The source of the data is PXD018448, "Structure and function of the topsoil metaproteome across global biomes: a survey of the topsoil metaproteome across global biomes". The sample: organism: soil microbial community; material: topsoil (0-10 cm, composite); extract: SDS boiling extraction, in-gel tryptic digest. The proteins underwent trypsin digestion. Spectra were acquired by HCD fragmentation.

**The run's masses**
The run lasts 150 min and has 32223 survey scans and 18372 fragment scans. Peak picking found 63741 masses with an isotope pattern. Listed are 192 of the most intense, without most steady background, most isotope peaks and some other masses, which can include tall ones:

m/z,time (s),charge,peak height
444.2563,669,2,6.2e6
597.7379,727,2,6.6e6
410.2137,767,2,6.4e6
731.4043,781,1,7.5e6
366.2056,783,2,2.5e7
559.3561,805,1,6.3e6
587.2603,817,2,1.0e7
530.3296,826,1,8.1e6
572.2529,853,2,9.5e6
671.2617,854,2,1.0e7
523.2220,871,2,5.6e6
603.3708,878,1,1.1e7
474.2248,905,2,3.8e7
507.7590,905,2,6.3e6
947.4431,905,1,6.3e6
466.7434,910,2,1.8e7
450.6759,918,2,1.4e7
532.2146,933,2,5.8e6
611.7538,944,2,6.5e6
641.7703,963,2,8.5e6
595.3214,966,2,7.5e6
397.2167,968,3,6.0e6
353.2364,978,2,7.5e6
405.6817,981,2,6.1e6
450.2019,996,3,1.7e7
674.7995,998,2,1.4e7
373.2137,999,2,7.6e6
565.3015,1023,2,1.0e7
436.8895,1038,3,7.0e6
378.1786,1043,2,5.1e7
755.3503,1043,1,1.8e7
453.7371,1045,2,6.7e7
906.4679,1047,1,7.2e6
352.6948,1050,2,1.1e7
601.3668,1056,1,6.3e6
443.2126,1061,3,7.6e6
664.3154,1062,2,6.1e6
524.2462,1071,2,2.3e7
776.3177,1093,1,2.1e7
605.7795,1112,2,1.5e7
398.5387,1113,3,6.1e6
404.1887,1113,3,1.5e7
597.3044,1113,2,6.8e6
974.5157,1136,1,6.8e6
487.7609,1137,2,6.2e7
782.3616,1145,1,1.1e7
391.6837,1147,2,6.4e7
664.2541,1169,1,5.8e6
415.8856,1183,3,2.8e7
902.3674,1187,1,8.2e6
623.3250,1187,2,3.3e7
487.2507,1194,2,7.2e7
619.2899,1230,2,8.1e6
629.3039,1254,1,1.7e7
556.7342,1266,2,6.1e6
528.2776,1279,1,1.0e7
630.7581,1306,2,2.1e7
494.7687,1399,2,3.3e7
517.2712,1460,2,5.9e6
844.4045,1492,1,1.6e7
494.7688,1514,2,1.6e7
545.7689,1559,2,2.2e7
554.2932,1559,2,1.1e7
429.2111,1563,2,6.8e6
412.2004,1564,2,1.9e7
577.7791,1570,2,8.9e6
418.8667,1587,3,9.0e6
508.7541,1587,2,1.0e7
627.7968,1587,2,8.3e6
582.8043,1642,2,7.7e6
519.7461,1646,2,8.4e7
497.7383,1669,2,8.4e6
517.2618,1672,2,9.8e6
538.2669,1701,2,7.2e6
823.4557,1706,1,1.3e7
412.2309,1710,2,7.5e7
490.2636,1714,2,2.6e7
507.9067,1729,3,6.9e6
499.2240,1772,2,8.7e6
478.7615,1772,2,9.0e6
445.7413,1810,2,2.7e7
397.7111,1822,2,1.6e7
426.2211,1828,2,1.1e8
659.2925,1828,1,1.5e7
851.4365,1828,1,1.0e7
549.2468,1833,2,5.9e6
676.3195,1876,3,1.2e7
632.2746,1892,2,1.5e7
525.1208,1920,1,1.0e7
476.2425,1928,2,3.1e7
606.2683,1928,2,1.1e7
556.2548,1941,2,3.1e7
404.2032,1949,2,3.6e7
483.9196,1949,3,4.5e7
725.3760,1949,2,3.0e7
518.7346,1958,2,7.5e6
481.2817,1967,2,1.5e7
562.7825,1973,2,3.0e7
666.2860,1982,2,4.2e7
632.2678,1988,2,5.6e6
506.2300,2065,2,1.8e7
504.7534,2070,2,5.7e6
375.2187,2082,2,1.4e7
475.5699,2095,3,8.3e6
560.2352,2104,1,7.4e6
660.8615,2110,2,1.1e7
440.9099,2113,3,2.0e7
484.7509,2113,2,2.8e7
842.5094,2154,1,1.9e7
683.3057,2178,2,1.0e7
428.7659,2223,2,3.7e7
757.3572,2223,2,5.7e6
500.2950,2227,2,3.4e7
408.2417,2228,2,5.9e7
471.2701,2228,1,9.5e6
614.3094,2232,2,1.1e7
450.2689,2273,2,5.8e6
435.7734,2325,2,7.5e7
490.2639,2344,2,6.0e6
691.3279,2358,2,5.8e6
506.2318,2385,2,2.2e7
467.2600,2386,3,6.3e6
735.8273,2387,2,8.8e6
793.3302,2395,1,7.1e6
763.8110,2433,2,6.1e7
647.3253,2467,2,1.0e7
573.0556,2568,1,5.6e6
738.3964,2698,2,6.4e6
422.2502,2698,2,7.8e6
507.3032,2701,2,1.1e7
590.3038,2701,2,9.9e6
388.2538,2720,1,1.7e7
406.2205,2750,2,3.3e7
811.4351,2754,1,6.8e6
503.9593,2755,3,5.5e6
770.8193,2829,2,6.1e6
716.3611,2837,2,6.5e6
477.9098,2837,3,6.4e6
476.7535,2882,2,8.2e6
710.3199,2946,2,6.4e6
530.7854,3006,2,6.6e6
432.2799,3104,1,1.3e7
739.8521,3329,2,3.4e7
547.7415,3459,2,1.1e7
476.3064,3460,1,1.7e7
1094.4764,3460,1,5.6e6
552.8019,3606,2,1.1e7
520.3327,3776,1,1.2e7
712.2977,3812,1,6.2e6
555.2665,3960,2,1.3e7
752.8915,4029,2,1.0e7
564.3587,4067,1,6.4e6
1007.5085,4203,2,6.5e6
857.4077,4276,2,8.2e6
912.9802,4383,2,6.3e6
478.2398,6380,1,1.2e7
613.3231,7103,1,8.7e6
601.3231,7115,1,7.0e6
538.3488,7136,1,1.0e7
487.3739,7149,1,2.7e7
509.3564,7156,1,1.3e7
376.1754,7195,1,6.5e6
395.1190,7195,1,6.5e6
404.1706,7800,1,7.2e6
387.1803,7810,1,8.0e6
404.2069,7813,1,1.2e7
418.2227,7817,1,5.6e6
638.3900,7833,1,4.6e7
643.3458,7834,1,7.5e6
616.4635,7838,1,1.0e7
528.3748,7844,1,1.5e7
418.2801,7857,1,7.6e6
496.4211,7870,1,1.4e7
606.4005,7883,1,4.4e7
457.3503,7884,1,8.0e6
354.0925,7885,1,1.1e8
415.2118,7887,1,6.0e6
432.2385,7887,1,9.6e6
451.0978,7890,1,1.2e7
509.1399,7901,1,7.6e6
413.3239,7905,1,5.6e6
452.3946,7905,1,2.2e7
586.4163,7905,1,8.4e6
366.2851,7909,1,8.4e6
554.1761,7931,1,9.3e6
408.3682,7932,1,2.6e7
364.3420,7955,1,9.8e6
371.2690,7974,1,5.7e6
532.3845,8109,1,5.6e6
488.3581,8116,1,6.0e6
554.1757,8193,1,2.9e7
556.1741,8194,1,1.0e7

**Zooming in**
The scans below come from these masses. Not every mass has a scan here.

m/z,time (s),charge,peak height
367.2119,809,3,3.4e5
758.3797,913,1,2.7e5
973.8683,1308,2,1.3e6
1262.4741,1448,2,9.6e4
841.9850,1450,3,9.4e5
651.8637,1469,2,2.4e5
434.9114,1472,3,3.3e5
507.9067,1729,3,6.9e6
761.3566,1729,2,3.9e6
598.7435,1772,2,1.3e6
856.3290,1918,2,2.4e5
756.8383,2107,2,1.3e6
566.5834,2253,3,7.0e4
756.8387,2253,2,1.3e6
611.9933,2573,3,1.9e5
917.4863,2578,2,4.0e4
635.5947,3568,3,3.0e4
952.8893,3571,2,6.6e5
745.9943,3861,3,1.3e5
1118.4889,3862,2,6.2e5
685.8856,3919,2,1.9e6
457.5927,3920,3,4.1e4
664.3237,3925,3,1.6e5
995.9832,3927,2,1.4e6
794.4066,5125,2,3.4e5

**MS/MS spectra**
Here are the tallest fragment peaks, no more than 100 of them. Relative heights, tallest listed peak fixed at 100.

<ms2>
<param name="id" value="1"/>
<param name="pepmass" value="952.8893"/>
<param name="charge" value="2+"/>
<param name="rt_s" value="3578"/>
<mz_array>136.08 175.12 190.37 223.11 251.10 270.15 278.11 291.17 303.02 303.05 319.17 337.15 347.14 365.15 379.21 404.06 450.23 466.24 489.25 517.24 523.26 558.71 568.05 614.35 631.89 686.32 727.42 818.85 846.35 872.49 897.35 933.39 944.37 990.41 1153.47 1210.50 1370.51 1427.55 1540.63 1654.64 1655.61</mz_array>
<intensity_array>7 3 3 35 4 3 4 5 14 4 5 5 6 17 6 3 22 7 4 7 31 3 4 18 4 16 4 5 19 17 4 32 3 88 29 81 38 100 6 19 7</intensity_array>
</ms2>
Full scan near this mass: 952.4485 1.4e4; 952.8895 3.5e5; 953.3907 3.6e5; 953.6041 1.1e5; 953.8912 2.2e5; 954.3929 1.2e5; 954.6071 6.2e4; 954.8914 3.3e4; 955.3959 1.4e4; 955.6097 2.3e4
Call: SYGGLGC(+57.02)GYGSC(+57.02)YGSGFR (0.99)
Marked peaks:
1427.55	y13
990.41	y9
1210.50	y11
1370.51	y12
223.11	a2
933.39	y8
523.26	y5
1153.47	y10
846.35	y7
1654.64	y16
365.15	b4
686.32	y6
466.24	y4
136.08	Imm-Y
517.24	b6-H2O
1540.63	y14
347.14	b4-H2O
379.21	y3
337.15	a4
897.35	b9-H2O
278.11	internal YGG
251.10	b2
944.37	precursor-NH3++
175.12	y1

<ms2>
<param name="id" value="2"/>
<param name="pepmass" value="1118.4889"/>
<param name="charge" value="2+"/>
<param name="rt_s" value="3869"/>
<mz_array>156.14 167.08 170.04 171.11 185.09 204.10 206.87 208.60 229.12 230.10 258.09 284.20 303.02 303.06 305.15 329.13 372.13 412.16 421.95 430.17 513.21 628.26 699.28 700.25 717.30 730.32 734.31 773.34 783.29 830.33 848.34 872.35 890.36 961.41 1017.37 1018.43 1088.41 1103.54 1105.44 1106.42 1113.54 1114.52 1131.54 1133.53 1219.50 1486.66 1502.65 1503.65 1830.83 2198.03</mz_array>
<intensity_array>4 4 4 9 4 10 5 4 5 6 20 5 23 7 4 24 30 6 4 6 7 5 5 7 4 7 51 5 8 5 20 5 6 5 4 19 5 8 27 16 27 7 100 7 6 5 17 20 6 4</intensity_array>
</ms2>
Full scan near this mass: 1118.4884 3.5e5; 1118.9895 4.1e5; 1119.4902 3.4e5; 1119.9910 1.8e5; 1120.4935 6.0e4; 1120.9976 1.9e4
Call: GLLDSEDC(+57.02)KLPC(+57.02)NPC(+57.02)ATTNA (0.99)
Marked peaks:
1131.54	b10
734.31	y7
372.13	internal PC(+57.02)N
1105.44	y10
1113.54	b10-H2O
329.13	internal PC(+57.02)A
1503.65	b13 isotope
848.34	y8
258.09	internal PC(+57.02)
1018.43	b9
1502.65	b13
204.10	y2
171.11	b2
1103.54	a10
1114.52	b10-NH3
700.25	internal PC(+57.02)NPC(+57.02)A
730.32	b7
890.36	b8
230.10	internal PC(+57.02)-CO
284.20	b3
229.12	internal LD
1088.41	y10-NH3
872.35	b8-H2O
305.15	y3
717.30	y7-NH3

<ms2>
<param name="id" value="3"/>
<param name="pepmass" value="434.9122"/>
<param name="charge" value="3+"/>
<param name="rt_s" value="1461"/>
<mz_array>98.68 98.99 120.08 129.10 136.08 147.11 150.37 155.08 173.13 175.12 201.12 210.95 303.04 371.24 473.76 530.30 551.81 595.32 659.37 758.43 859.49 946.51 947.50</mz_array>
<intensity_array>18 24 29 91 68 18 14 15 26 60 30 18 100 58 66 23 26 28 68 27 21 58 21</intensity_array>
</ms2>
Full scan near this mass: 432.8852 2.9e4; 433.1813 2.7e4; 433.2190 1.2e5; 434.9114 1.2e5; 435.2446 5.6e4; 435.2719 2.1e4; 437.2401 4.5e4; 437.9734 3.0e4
Call: LSGVSTVC(+57.02)KPVR (0.99)
Marked peaks:
659.37	y5
473.76	y8++
175.12	y1
946.51	y8
371.24	y3
201.12	b2
595.32	y11++
758.43	y6
173.13	a2
551.81	y10++
859.49	y7

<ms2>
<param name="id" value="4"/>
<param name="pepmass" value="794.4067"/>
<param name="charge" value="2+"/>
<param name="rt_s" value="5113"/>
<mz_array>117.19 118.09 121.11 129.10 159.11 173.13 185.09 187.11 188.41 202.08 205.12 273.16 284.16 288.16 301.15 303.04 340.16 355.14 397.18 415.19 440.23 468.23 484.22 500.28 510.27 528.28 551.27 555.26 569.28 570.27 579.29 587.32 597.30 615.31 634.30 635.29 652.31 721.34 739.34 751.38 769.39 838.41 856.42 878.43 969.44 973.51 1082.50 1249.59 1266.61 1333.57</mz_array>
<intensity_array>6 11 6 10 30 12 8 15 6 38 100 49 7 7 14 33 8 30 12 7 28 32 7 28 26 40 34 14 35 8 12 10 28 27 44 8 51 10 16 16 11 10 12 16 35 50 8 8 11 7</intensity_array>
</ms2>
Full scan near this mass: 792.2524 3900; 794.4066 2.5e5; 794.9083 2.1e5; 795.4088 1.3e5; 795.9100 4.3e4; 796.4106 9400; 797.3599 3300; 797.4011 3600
Call: SGGVGGLSPPC(+57.02)ITTVSV (0.99)
Marked peaks:
205.12	y2
973.51	y9
273.16	a4
528.28	b7
202.08	b3
969.44	b11
569.28	internal PPC(+57.02)IT
468.23	internal PPC(+57.02)I
355.14	internal PPC(+57.02)
597.30	b8-H2O
500.28	a7
615.31	b8
510.27	b7-H2O
187.11	y2-H2O
301.15	b4
397.18	b6-H2O
1266.61	b14-H2O
118.09	y1
587.32	a8
340.16	b5-H2O
185.09	internal SP
415.19	b6

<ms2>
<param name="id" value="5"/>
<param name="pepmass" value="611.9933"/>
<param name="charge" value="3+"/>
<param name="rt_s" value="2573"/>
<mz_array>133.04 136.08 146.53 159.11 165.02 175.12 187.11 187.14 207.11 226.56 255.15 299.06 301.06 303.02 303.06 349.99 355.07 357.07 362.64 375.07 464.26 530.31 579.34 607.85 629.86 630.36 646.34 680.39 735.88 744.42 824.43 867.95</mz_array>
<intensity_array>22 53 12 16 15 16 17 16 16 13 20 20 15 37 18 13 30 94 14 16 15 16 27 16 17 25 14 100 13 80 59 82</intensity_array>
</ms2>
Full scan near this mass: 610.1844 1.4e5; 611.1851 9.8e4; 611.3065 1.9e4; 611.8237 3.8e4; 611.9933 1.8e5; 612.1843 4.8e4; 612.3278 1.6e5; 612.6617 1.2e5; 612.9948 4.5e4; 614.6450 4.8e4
Call: VSC(+57.02)QTTVSRPVTFVPR (0.90)
Marked peaks:
680.39	y12++
867.95	y15++
744.42	y13++
824.43	y14++
579.34	y10++
133.04	Imm-C(cam)
255.15	y2-NH3
629.86	y11++
187.11	b2
175.12	y1
159.11	a2

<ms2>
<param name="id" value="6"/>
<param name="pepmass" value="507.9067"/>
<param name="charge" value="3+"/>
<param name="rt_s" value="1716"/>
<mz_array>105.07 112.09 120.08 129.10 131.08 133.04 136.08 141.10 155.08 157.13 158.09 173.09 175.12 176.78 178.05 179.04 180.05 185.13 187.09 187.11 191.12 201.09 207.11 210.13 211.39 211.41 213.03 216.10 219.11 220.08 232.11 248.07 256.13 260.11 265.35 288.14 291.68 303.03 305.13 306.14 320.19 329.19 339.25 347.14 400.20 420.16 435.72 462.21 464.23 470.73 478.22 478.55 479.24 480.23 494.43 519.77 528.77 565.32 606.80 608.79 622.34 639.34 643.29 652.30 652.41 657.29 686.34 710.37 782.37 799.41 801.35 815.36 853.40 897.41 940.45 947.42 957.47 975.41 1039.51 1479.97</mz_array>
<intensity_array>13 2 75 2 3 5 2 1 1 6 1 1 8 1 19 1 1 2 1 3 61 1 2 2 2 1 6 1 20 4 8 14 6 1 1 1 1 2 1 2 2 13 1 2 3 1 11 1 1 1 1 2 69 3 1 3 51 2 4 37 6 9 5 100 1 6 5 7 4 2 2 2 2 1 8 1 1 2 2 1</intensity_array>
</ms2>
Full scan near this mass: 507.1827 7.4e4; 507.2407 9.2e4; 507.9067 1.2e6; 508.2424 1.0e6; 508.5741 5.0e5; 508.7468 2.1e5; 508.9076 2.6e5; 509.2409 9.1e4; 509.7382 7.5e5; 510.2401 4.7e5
Call: AFSC(+57.02)VSAC(+57.02)GPRPGR (0.99)
Marked peaks:
652.30	y12++
120.08	Imm-F
479.24	y9++
191.12	a2
528.77	y10++
608.79	y11++
219.11	b2
248.07	internal SC(+57.02)
329.19	y3
435.72	y8++
232.11	internal C(+57.02)V-CO
175.12	y1
940.45	y9-NH3
622.34	y6-NH3
643.29	y12-H2O++
133.04	Imm-C(cam)
782.37	y7-NH3
220.08	internal SC(+57.02)-CO
187.11	internal VS
400.20	y7++
519.77	y10-H2O++
112.09	Imm-R-NH3
347.14	internal SC(+57.02)V
853.40	y8-NH3
565.32	y5-NH3
306.14	b3
1039.51	y10-NH3
320.19	y6++
158.09	y1-NH3
957.47	y9
260.11	internal C(+57.02)V
291.68	y5++
288.14	b3-H2O
155.08	internal GP
470.73	y9-NH3++

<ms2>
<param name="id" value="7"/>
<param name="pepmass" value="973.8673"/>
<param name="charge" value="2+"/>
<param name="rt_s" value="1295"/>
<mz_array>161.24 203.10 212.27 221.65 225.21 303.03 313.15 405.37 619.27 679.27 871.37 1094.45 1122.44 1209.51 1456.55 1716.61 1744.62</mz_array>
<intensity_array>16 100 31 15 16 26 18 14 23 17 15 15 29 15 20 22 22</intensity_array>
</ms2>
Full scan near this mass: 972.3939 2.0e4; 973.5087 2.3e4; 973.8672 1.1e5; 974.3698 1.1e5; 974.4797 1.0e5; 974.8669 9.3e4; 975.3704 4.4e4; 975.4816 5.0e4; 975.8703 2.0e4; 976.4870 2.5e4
Call: TTC(+57.02)C(+57.02)RPSC(+57.02)VSSC(+57.02)C(+57.02)QPS (0.90)
Marked peaks:
203.10	b2
1122.44	b9
1744.62	b14
1456.55	b12
313.15	y3-H2O
679.27	b5
1094.45	a9

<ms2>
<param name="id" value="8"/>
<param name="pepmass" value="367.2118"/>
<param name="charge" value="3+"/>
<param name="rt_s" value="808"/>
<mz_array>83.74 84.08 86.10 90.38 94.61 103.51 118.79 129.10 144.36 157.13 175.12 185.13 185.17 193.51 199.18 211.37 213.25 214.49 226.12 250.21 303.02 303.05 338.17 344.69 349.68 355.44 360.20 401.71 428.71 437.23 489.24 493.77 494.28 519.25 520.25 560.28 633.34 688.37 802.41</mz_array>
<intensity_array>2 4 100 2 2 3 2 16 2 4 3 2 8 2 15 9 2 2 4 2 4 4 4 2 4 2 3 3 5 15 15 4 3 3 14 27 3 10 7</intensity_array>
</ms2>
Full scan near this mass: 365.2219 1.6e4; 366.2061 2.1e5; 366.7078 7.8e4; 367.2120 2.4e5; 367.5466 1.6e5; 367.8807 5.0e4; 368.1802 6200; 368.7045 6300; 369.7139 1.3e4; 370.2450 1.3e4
Call: ILANKAENAR (0.99)
Marked peaks:
86.10	Imm-L/I
560.28	y5
489.24	y4
199.18	a2
437.23	y8++
688.37	y6
802.41	y7
428.71	y8-NH3++
84.08	Imm-K-NH3
157.13	internal LA-CO
493.77	y9++
175.12	y1
360.20	y3
401.71	y7++
185.13	internal LA
344.69	y6++

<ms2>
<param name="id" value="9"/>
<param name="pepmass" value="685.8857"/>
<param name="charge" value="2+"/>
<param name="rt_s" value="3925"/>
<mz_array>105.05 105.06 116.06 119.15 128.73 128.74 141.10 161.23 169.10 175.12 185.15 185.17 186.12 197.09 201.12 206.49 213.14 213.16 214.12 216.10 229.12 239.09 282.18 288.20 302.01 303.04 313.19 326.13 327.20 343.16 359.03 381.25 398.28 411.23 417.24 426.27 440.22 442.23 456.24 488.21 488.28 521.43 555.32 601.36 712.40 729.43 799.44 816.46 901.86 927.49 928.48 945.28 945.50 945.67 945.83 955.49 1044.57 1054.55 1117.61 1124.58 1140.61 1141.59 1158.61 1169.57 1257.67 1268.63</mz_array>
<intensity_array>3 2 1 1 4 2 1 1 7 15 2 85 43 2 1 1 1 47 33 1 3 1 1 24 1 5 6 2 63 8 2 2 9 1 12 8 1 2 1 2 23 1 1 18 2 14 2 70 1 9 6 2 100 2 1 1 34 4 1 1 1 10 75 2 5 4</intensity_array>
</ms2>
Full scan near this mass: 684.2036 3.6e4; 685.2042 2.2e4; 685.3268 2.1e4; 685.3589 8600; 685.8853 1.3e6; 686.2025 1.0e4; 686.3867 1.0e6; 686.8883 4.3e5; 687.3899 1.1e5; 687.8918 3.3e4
Call: IVNVESQLAEIR (0.99)
Marked peaks:
945.50	y8
185.17	a2
1158.61	y10
816.46	y7
327.20	b3
213.16	b2
186.12	internal VN-CO
1044.57	y9
214.12	internal VN
288.20	y2
488.28	y4
601.36	y5
175.12	y1
729.43	y6
417.24	y3
1141.59	y10-NH3
927.49	y8-H2O
398.28	a4
426.27	b4
343.16	internal NVE
313.19	internal VNV
928.48	y8-NH3
1257.67	y11
229.12	internal VE
442.23	internal VNVE
712.40	y6-NH3
201.12	internal VE-CO
216.10	internal SQ
555.32	b5
1140.61	y10-H2O

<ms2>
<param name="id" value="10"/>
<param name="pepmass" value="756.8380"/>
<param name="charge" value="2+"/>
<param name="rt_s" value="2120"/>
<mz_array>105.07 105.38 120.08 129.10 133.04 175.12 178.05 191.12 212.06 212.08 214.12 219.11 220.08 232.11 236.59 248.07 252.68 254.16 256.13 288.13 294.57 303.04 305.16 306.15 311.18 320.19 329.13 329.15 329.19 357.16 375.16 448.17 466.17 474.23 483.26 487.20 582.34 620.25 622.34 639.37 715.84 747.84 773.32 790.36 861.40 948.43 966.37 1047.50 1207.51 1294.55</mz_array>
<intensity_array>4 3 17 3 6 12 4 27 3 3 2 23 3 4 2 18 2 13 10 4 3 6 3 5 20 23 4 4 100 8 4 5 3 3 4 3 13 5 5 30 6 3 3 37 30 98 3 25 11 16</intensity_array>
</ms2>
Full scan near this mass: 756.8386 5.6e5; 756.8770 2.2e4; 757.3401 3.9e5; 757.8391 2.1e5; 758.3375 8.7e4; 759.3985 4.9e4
Compared with scan 6, this peptide measures about 9.04 Da lighter. Shared peaks include scan 6's b2, b3, y1 and y3. Shifted by that mass: that scan's y9 to 948.43.
Call: AFSC(+57.02)VSAC(+47.98)GPRPGR (0.90)
Marked peaks:
329.19	y3
948.43	y9
790.36	y7
639.37	y6
861.40	y8
191.12	a2
1047.50	y10
219.11	b2
311.18	y3-H2O
248.07	internal SC(+57.02)
120.08	Imm-F
1294.55	y12
254.16	internal PR
582.34	y5
175.12	y1
133.04	Imm-C(cam)
622.34	y6-NH3
448.17	b4-H2O
306.15	b3
288.13	b3-H2O
466.17	b4
220.08	internal SC(+57.02)-CO

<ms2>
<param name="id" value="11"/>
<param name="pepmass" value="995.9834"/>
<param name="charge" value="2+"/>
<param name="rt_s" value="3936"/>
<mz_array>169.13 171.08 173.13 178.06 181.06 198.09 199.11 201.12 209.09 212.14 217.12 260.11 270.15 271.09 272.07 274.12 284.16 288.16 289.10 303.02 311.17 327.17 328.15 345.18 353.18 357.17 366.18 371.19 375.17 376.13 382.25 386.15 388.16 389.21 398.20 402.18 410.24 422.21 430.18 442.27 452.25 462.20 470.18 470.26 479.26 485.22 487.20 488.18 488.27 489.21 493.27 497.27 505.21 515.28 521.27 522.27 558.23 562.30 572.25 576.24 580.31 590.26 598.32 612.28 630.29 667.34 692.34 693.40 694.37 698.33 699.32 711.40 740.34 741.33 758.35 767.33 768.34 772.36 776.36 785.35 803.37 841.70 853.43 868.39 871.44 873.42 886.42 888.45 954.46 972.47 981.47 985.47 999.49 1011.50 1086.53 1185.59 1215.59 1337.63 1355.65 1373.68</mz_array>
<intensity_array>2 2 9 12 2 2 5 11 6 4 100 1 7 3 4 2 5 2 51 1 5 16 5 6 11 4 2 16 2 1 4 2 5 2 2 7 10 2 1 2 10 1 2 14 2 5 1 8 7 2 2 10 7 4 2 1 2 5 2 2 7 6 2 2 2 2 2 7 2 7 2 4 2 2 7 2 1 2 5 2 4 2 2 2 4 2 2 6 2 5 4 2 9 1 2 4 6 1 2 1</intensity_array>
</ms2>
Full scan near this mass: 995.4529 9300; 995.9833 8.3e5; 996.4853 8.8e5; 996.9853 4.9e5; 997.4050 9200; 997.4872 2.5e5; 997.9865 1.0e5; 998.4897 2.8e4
Call: SISTVC(+57.02)QPVGGVSTIC(+57.02)QPT (0.99)
Marked peaks:
217.12	y2
289.10	internal C(+57.02)Q
327.17	y3-H2O
371.19	b4-H2O
470.26	b5-H2O
201.12	b2
497.27	internal PVGGVS
410.24	internal PVGGV
173.13	a2
488.18	y4-NH3
270.15	b3-H2O
402.18	internal IC(+57.02)Q
758.35	b7-H2O
488.27	b5
505.21	y4
345.18	y3
1215.59	y12
199.11	y2-H2O
311.17	internal PVGG
485.22	internal VC(+57.02)QP
776.36	b7
328.15	y3-NH3
972.47	b9
388.16	internal VC(+57.02)Q
1185.59	b12
288.16	b3
274.12	internal IC(+57.02)
1355.65	b14-H2O
630.29	b6-H2O
1086.53	b11
389.21	b4
954.46	b9-H2O
375.17	internal TIC(+57.02)
873.42	b8
386.15	internal C(+57.02)QP
1011.50	b10-H2O
462.20	internal STIC(+57.02)
487.20	y4-H2O
260.11	internal VC(+57.02)
1373.68	b14

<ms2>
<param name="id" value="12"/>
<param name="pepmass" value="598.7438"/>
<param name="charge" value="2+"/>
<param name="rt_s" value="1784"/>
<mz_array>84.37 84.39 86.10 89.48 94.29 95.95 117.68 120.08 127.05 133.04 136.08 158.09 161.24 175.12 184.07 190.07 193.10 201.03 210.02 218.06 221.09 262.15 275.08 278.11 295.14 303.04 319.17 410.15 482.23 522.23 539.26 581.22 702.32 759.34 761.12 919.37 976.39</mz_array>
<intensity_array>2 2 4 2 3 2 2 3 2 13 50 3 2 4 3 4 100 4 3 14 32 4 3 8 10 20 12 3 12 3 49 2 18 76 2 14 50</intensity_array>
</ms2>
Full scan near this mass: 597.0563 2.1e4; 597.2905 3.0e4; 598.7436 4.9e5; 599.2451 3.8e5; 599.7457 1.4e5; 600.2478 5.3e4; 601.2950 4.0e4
Call: GYGC(+57.02)GYGYGSR (0.99)
Marked peaks:
193.10	a2
759.34	y7
976.39	y9
136.08	Imm-Y
539.26	y5
221.09	b2
702.32	y6
919.37	y8
218.06	internal GC(+57.02)
133.04	Imm-C(cam)
319.17	y3
482.23	y4
278.11	b3
262.15	y2
190.07	internal GC(+57.02)-CO
175.12	y1
275.08	internal GC(+57.02)G
522.23	y5-NH3
158.09	y1-NH3

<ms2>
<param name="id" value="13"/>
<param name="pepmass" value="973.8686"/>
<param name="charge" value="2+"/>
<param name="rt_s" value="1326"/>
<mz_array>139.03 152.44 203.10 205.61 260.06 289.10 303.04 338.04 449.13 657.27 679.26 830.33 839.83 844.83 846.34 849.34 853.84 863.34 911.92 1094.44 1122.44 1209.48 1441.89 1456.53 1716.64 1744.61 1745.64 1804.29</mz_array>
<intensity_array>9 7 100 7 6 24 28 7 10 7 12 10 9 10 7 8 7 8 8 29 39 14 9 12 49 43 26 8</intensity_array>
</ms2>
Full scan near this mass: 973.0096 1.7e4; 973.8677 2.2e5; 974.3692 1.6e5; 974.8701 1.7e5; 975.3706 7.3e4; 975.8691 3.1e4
Same precursor as scan 7. The peaks in common include scan 7's b2, b5, b9, b12 and b14.
Call: TTC(+57.02)C(+57.02)RPSC(+57.02)VSSC(+57.02)C(+57.02)QPS (0.90)
Marked peaks:
203.10	b2
1744.61	b14
1122.44	b9
1094.44	a9
289.10	internal C(+57.02)Q
1209.48	b10
679.26	b5
1456.53	b12
449.13	internal C(+57.02)C(+57.02)Q
863.34	b7

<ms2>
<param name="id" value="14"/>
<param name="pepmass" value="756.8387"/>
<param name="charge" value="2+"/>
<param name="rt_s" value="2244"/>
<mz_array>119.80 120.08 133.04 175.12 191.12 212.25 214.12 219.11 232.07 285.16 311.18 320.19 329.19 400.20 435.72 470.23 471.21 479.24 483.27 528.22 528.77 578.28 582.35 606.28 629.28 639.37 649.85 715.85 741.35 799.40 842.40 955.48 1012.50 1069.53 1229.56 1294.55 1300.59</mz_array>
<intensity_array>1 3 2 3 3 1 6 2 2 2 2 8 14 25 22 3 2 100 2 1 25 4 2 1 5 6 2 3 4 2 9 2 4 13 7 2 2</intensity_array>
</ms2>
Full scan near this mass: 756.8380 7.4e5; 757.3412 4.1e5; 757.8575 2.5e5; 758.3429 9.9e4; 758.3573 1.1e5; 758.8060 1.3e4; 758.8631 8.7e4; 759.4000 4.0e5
The same precursor as scan 10, but 2 min later. A modification may sit on another residue here, which would move the fragments between the two sites. Recurring here: scan 10's b2, y1, y3, y5, y6 and y12.
Call: AFSC(+47.98)VSAC(+57.02)GPRPGR (0.85)
Marked peaks:
479.24	y9++
528.77	y10++
400.20	y7++
435.72	y8++
329.19	y3
639.37	y6
175.12	y1
120.08	Imm-F
470.23	y9-H2O++
191.12	a2
1294.55	y12
582.35	y5
799.40	y7
219.11	b2
311.18	y3-H2O
471.21	internal C(+57.02)GPR
133.04	Imm-C(cam)
232.07	internal AC(+57.02)

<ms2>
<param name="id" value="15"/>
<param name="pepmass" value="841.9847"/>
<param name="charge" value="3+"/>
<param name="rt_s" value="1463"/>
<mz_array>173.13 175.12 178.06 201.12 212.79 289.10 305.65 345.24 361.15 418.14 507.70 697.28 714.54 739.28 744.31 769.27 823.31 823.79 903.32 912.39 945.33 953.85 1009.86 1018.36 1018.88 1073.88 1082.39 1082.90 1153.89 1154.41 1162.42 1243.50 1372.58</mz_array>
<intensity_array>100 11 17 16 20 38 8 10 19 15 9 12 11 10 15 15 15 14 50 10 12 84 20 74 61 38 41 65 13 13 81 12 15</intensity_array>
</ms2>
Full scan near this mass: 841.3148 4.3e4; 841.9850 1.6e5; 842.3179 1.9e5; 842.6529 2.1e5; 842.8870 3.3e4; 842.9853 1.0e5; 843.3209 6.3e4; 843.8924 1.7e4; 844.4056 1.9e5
Call: SLC(+57.02)QETC(+57.02)C(+57.02)RPSC(+57.02)C(+57.02)QTTC(+57.02)C(+57.02)R (0.90)
Marked peaks:
173.13	a2
953.85	y14++
1162.42	y17++
1018.36	y15++
903.32	y13++
1082.39	y16++
289.10	internal C(+57.02)Q
1073.88	y16-NH3++
1009.86	y15-NH3++
361.15	b3
201.12	b2
823.31	y12++
418.14	internal C(+57.02)QE
1153.89	y17-NH3++
945.33	y14-NH3++
697.28	y5
175.12	y1

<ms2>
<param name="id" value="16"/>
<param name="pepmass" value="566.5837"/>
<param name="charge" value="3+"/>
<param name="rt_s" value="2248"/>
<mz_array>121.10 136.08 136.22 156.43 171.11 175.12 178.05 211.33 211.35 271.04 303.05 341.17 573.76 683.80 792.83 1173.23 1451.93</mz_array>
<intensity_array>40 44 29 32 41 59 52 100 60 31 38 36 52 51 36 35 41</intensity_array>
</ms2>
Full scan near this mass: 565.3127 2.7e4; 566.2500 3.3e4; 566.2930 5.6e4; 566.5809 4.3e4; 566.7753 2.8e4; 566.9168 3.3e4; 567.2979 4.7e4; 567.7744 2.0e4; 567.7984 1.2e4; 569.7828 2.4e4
Call: LGC(+57.02)GYGSC(+57.02)YGSGFRR with an M+1 precursor (0.90)
Marked peaks:
175.12	y1
573.76	y10++
683.80	y12++
136.08	Imm-Y
171.11	b2

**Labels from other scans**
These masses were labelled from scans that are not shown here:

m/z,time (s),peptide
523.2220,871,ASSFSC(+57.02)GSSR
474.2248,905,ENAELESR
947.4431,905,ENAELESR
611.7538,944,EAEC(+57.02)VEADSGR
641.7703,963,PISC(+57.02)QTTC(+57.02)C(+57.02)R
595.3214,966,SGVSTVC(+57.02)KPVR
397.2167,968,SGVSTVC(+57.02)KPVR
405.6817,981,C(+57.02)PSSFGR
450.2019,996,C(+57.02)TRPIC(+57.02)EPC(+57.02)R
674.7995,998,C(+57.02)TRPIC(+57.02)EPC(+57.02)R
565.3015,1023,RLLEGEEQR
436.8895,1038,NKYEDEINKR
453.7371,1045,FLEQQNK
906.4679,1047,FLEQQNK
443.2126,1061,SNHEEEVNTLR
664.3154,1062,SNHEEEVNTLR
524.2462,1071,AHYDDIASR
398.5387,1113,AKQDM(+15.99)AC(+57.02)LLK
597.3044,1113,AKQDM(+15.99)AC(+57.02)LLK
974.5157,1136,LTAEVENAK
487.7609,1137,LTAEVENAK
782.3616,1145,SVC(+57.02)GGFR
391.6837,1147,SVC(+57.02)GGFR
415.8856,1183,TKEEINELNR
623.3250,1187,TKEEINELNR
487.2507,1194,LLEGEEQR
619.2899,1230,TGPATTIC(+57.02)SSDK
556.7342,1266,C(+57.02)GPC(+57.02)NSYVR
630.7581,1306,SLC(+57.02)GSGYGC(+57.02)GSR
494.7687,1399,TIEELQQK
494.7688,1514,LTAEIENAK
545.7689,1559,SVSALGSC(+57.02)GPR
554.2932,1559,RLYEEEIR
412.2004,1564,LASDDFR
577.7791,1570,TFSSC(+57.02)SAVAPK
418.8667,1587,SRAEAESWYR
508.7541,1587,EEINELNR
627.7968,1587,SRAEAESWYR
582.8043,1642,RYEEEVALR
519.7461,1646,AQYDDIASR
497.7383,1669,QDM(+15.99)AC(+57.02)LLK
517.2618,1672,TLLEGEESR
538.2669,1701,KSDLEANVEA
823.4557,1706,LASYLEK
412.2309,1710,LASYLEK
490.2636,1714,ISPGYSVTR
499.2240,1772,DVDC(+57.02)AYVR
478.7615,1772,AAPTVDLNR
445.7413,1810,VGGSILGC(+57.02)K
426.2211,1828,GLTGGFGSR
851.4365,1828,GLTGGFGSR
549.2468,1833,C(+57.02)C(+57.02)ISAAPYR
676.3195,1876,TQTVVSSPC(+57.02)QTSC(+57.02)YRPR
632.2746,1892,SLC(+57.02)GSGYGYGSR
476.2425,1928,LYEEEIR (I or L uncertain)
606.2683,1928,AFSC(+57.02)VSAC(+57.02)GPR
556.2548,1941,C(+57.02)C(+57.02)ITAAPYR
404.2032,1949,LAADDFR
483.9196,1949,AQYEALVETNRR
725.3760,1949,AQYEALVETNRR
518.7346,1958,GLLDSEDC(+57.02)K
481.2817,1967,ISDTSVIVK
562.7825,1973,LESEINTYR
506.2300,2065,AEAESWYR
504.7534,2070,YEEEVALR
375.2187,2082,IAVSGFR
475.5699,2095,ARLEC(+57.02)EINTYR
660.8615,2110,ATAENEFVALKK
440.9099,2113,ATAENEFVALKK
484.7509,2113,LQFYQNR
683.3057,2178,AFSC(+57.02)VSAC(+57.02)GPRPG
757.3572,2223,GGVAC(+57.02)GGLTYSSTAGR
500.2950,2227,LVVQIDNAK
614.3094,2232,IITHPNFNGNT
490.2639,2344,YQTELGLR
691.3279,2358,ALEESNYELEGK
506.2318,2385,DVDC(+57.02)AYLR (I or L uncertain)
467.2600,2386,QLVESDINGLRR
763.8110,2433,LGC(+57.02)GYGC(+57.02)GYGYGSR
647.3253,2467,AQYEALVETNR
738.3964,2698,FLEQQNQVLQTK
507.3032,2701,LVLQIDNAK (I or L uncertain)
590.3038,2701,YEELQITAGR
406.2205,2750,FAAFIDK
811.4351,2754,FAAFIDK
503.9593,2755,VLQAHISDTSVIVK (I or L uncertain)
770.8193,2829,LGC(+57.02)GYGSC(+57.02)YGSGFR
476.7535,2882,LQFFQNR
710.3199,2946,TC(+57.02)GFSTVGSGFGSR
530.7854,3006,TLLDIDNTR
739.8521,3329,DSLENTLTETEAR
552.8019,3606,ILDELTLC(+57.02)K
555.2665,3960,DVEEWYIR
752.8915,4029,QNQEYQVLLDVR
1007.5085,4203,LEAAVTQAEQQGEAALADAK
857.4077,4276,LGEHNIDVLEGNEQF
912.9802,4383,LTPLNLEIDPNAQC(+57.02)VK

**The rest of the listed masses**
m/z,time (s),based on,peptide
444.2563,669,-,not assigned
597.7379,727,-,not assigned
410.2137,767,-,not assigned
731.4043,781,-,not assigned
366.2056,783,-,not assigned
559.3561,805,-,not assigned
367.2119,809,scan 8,ILANKAENAR
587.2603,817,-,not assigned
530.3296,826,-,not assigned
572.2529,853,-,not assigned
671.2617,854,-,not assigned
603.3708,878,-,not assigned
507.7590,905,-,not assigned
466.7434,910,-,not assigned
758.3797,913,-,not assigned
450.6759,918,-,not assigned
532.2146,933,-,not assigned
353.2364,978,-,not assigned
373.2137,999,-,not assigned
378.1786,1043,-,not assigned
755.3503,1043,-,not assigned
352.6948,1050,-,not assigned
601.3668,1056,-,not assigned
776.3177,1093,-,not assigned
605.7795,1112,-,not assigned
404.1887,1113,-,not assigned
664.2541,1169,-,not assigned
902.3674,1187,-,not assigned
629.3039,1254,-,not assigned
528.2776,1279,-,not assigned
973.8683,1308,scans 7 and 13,TTC(+57.02)C(+57.02)RPSC(+57.02)VSSC(+57.02)C(+57.02)QPS
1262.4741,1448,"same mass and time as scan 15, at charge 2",SLC(+57.02)QETC(+57.02)C(+57.02)RPSC(+57.02)C(+57.02)QTTC(+57.02)C(+57.02)R
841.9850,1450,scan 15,SLC(+57.02)QETC(+57.02)C(+57.02)RPSC(+57.02)C(+57.02)QTTC(+57.02)C(+57.02)R
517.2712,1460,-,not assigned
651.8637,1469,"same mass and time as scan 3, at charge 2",LSGVSTVC(+57.02)KPVR
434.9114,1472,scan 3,LSGVSTVC(+57.02)KPVR
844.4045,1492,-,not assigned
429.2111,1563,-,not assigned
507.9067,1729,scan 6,AFSC(+57.02)VSAC(+57.02)GPRPGR
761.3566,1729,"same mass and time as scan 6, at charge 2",AFSC(+57.02)VSAC(+57.02)GPRPGR
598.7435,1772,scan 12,GYGC(+57.02)GYGYGSR
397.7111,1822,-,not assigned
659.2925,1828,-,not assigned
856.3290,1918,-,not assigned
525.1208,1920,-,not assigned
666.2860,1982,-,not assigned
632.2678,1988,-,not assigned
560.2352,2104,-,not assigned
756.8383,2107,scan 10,AFSC(+57.02)VSAC(+47.98)GPRPGR
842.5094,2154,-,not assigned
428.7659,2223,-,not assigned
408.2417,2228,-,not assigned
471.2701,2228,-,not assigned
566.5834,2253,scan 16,LGC(+57.02)GYGSC(+57.02)YGSGFRR with an M+1 precursor
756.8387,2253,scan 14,AFSC(+47.98)VSAC(+57.02)GPRPGR
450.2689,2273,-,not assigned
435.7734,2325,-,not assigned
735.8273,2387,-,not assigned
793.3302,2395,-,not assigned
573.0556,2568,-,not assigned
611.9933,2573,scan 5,VSC(+57.02)QTTVSRPVTFVPR
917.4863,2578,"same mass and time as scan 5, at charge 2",VSC(+57.02)QTTVSRPVTFVPR
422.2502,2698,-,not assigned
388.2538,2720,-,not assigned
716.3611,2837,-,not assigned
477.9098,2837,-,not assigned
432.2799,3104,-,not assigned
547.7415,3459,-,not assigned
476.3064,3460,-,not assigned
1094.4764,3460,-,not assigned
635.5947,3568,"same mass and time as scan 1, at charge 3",SYGGLGC(+57.02)GYGSC(+57.02)YGSGFR
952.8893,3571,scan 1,SYGGLGC(+57.02)GYGSC(+57.02)YGSGFR
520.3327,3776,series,"probably an ethoxylated polymer, one of a series 44.026 Da apart in neutral mass"
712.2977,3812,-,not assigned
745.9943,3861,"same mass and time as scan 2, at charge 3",GLLDSEDC(+57.02)KLPC(+57.02)NPC(+57.02)ATTNA
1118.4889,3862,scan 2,GLLDSEDC(+57.02)KLPC(+57.02)NPC(+57.02)ATTNA
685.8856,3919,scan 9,IVNVESQLAEIR
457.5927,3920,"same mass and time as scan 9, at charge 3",IVNVESQLAEIR
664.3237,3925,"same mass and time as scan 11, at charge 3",SISTVC(+57.02)QPVGGVSTIC(+57.02)QPT
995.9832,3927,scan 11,SISTVC(+57.02)QPVGGVSTIC(+57.02)QPT
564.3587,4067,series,"probably an ethoxylated polymer, one of a series 44.026 Da apart in neutral mass"
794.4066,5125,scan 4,SGGVGGLSPPC(+57.02)ITTVSV
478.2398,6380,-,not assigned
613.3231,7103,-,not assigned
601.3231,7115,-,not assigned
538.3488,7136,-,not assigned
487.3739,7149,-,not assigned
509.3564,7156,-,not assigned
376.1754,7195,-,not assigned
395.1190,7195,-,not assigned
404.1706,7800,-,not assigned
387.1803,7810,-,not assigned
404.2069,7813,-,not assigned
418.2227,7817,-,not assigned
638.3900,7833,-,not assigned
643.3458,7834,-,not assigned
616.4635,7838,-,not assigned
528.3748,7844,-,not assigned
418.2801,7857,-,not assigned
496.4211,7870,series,"probably an ethoxylated polymer, one of a series 44.026 Da apart in neutral mass"
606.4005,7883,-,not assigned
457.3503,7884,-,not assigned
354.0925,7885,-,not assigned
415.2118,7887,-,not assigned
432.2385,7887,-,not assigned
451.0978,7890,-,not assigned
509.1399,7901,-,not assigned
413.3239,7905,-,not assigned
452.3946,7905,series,"probably an ethoxylated polymer, one of a series 44.026 Da apart in neutral mass"
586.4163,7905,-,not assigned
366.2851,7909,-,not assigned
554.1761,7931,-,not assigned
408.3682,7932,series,"probably an ethoxylated polymer, one of a series 44.026 Da apart in neutral mass"
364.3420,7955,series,"probably an ethoxylated polymer, one of a series 44.026 Da apart in neutral mass"
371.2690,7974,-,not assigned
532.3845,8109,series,"probably an ethoxylated polymer, one of a series 44.026 Da apart in neutral mass"
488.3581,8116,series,"probably an ethoxylated polymer, one of a series 44.026 Da apart in neutral mass"
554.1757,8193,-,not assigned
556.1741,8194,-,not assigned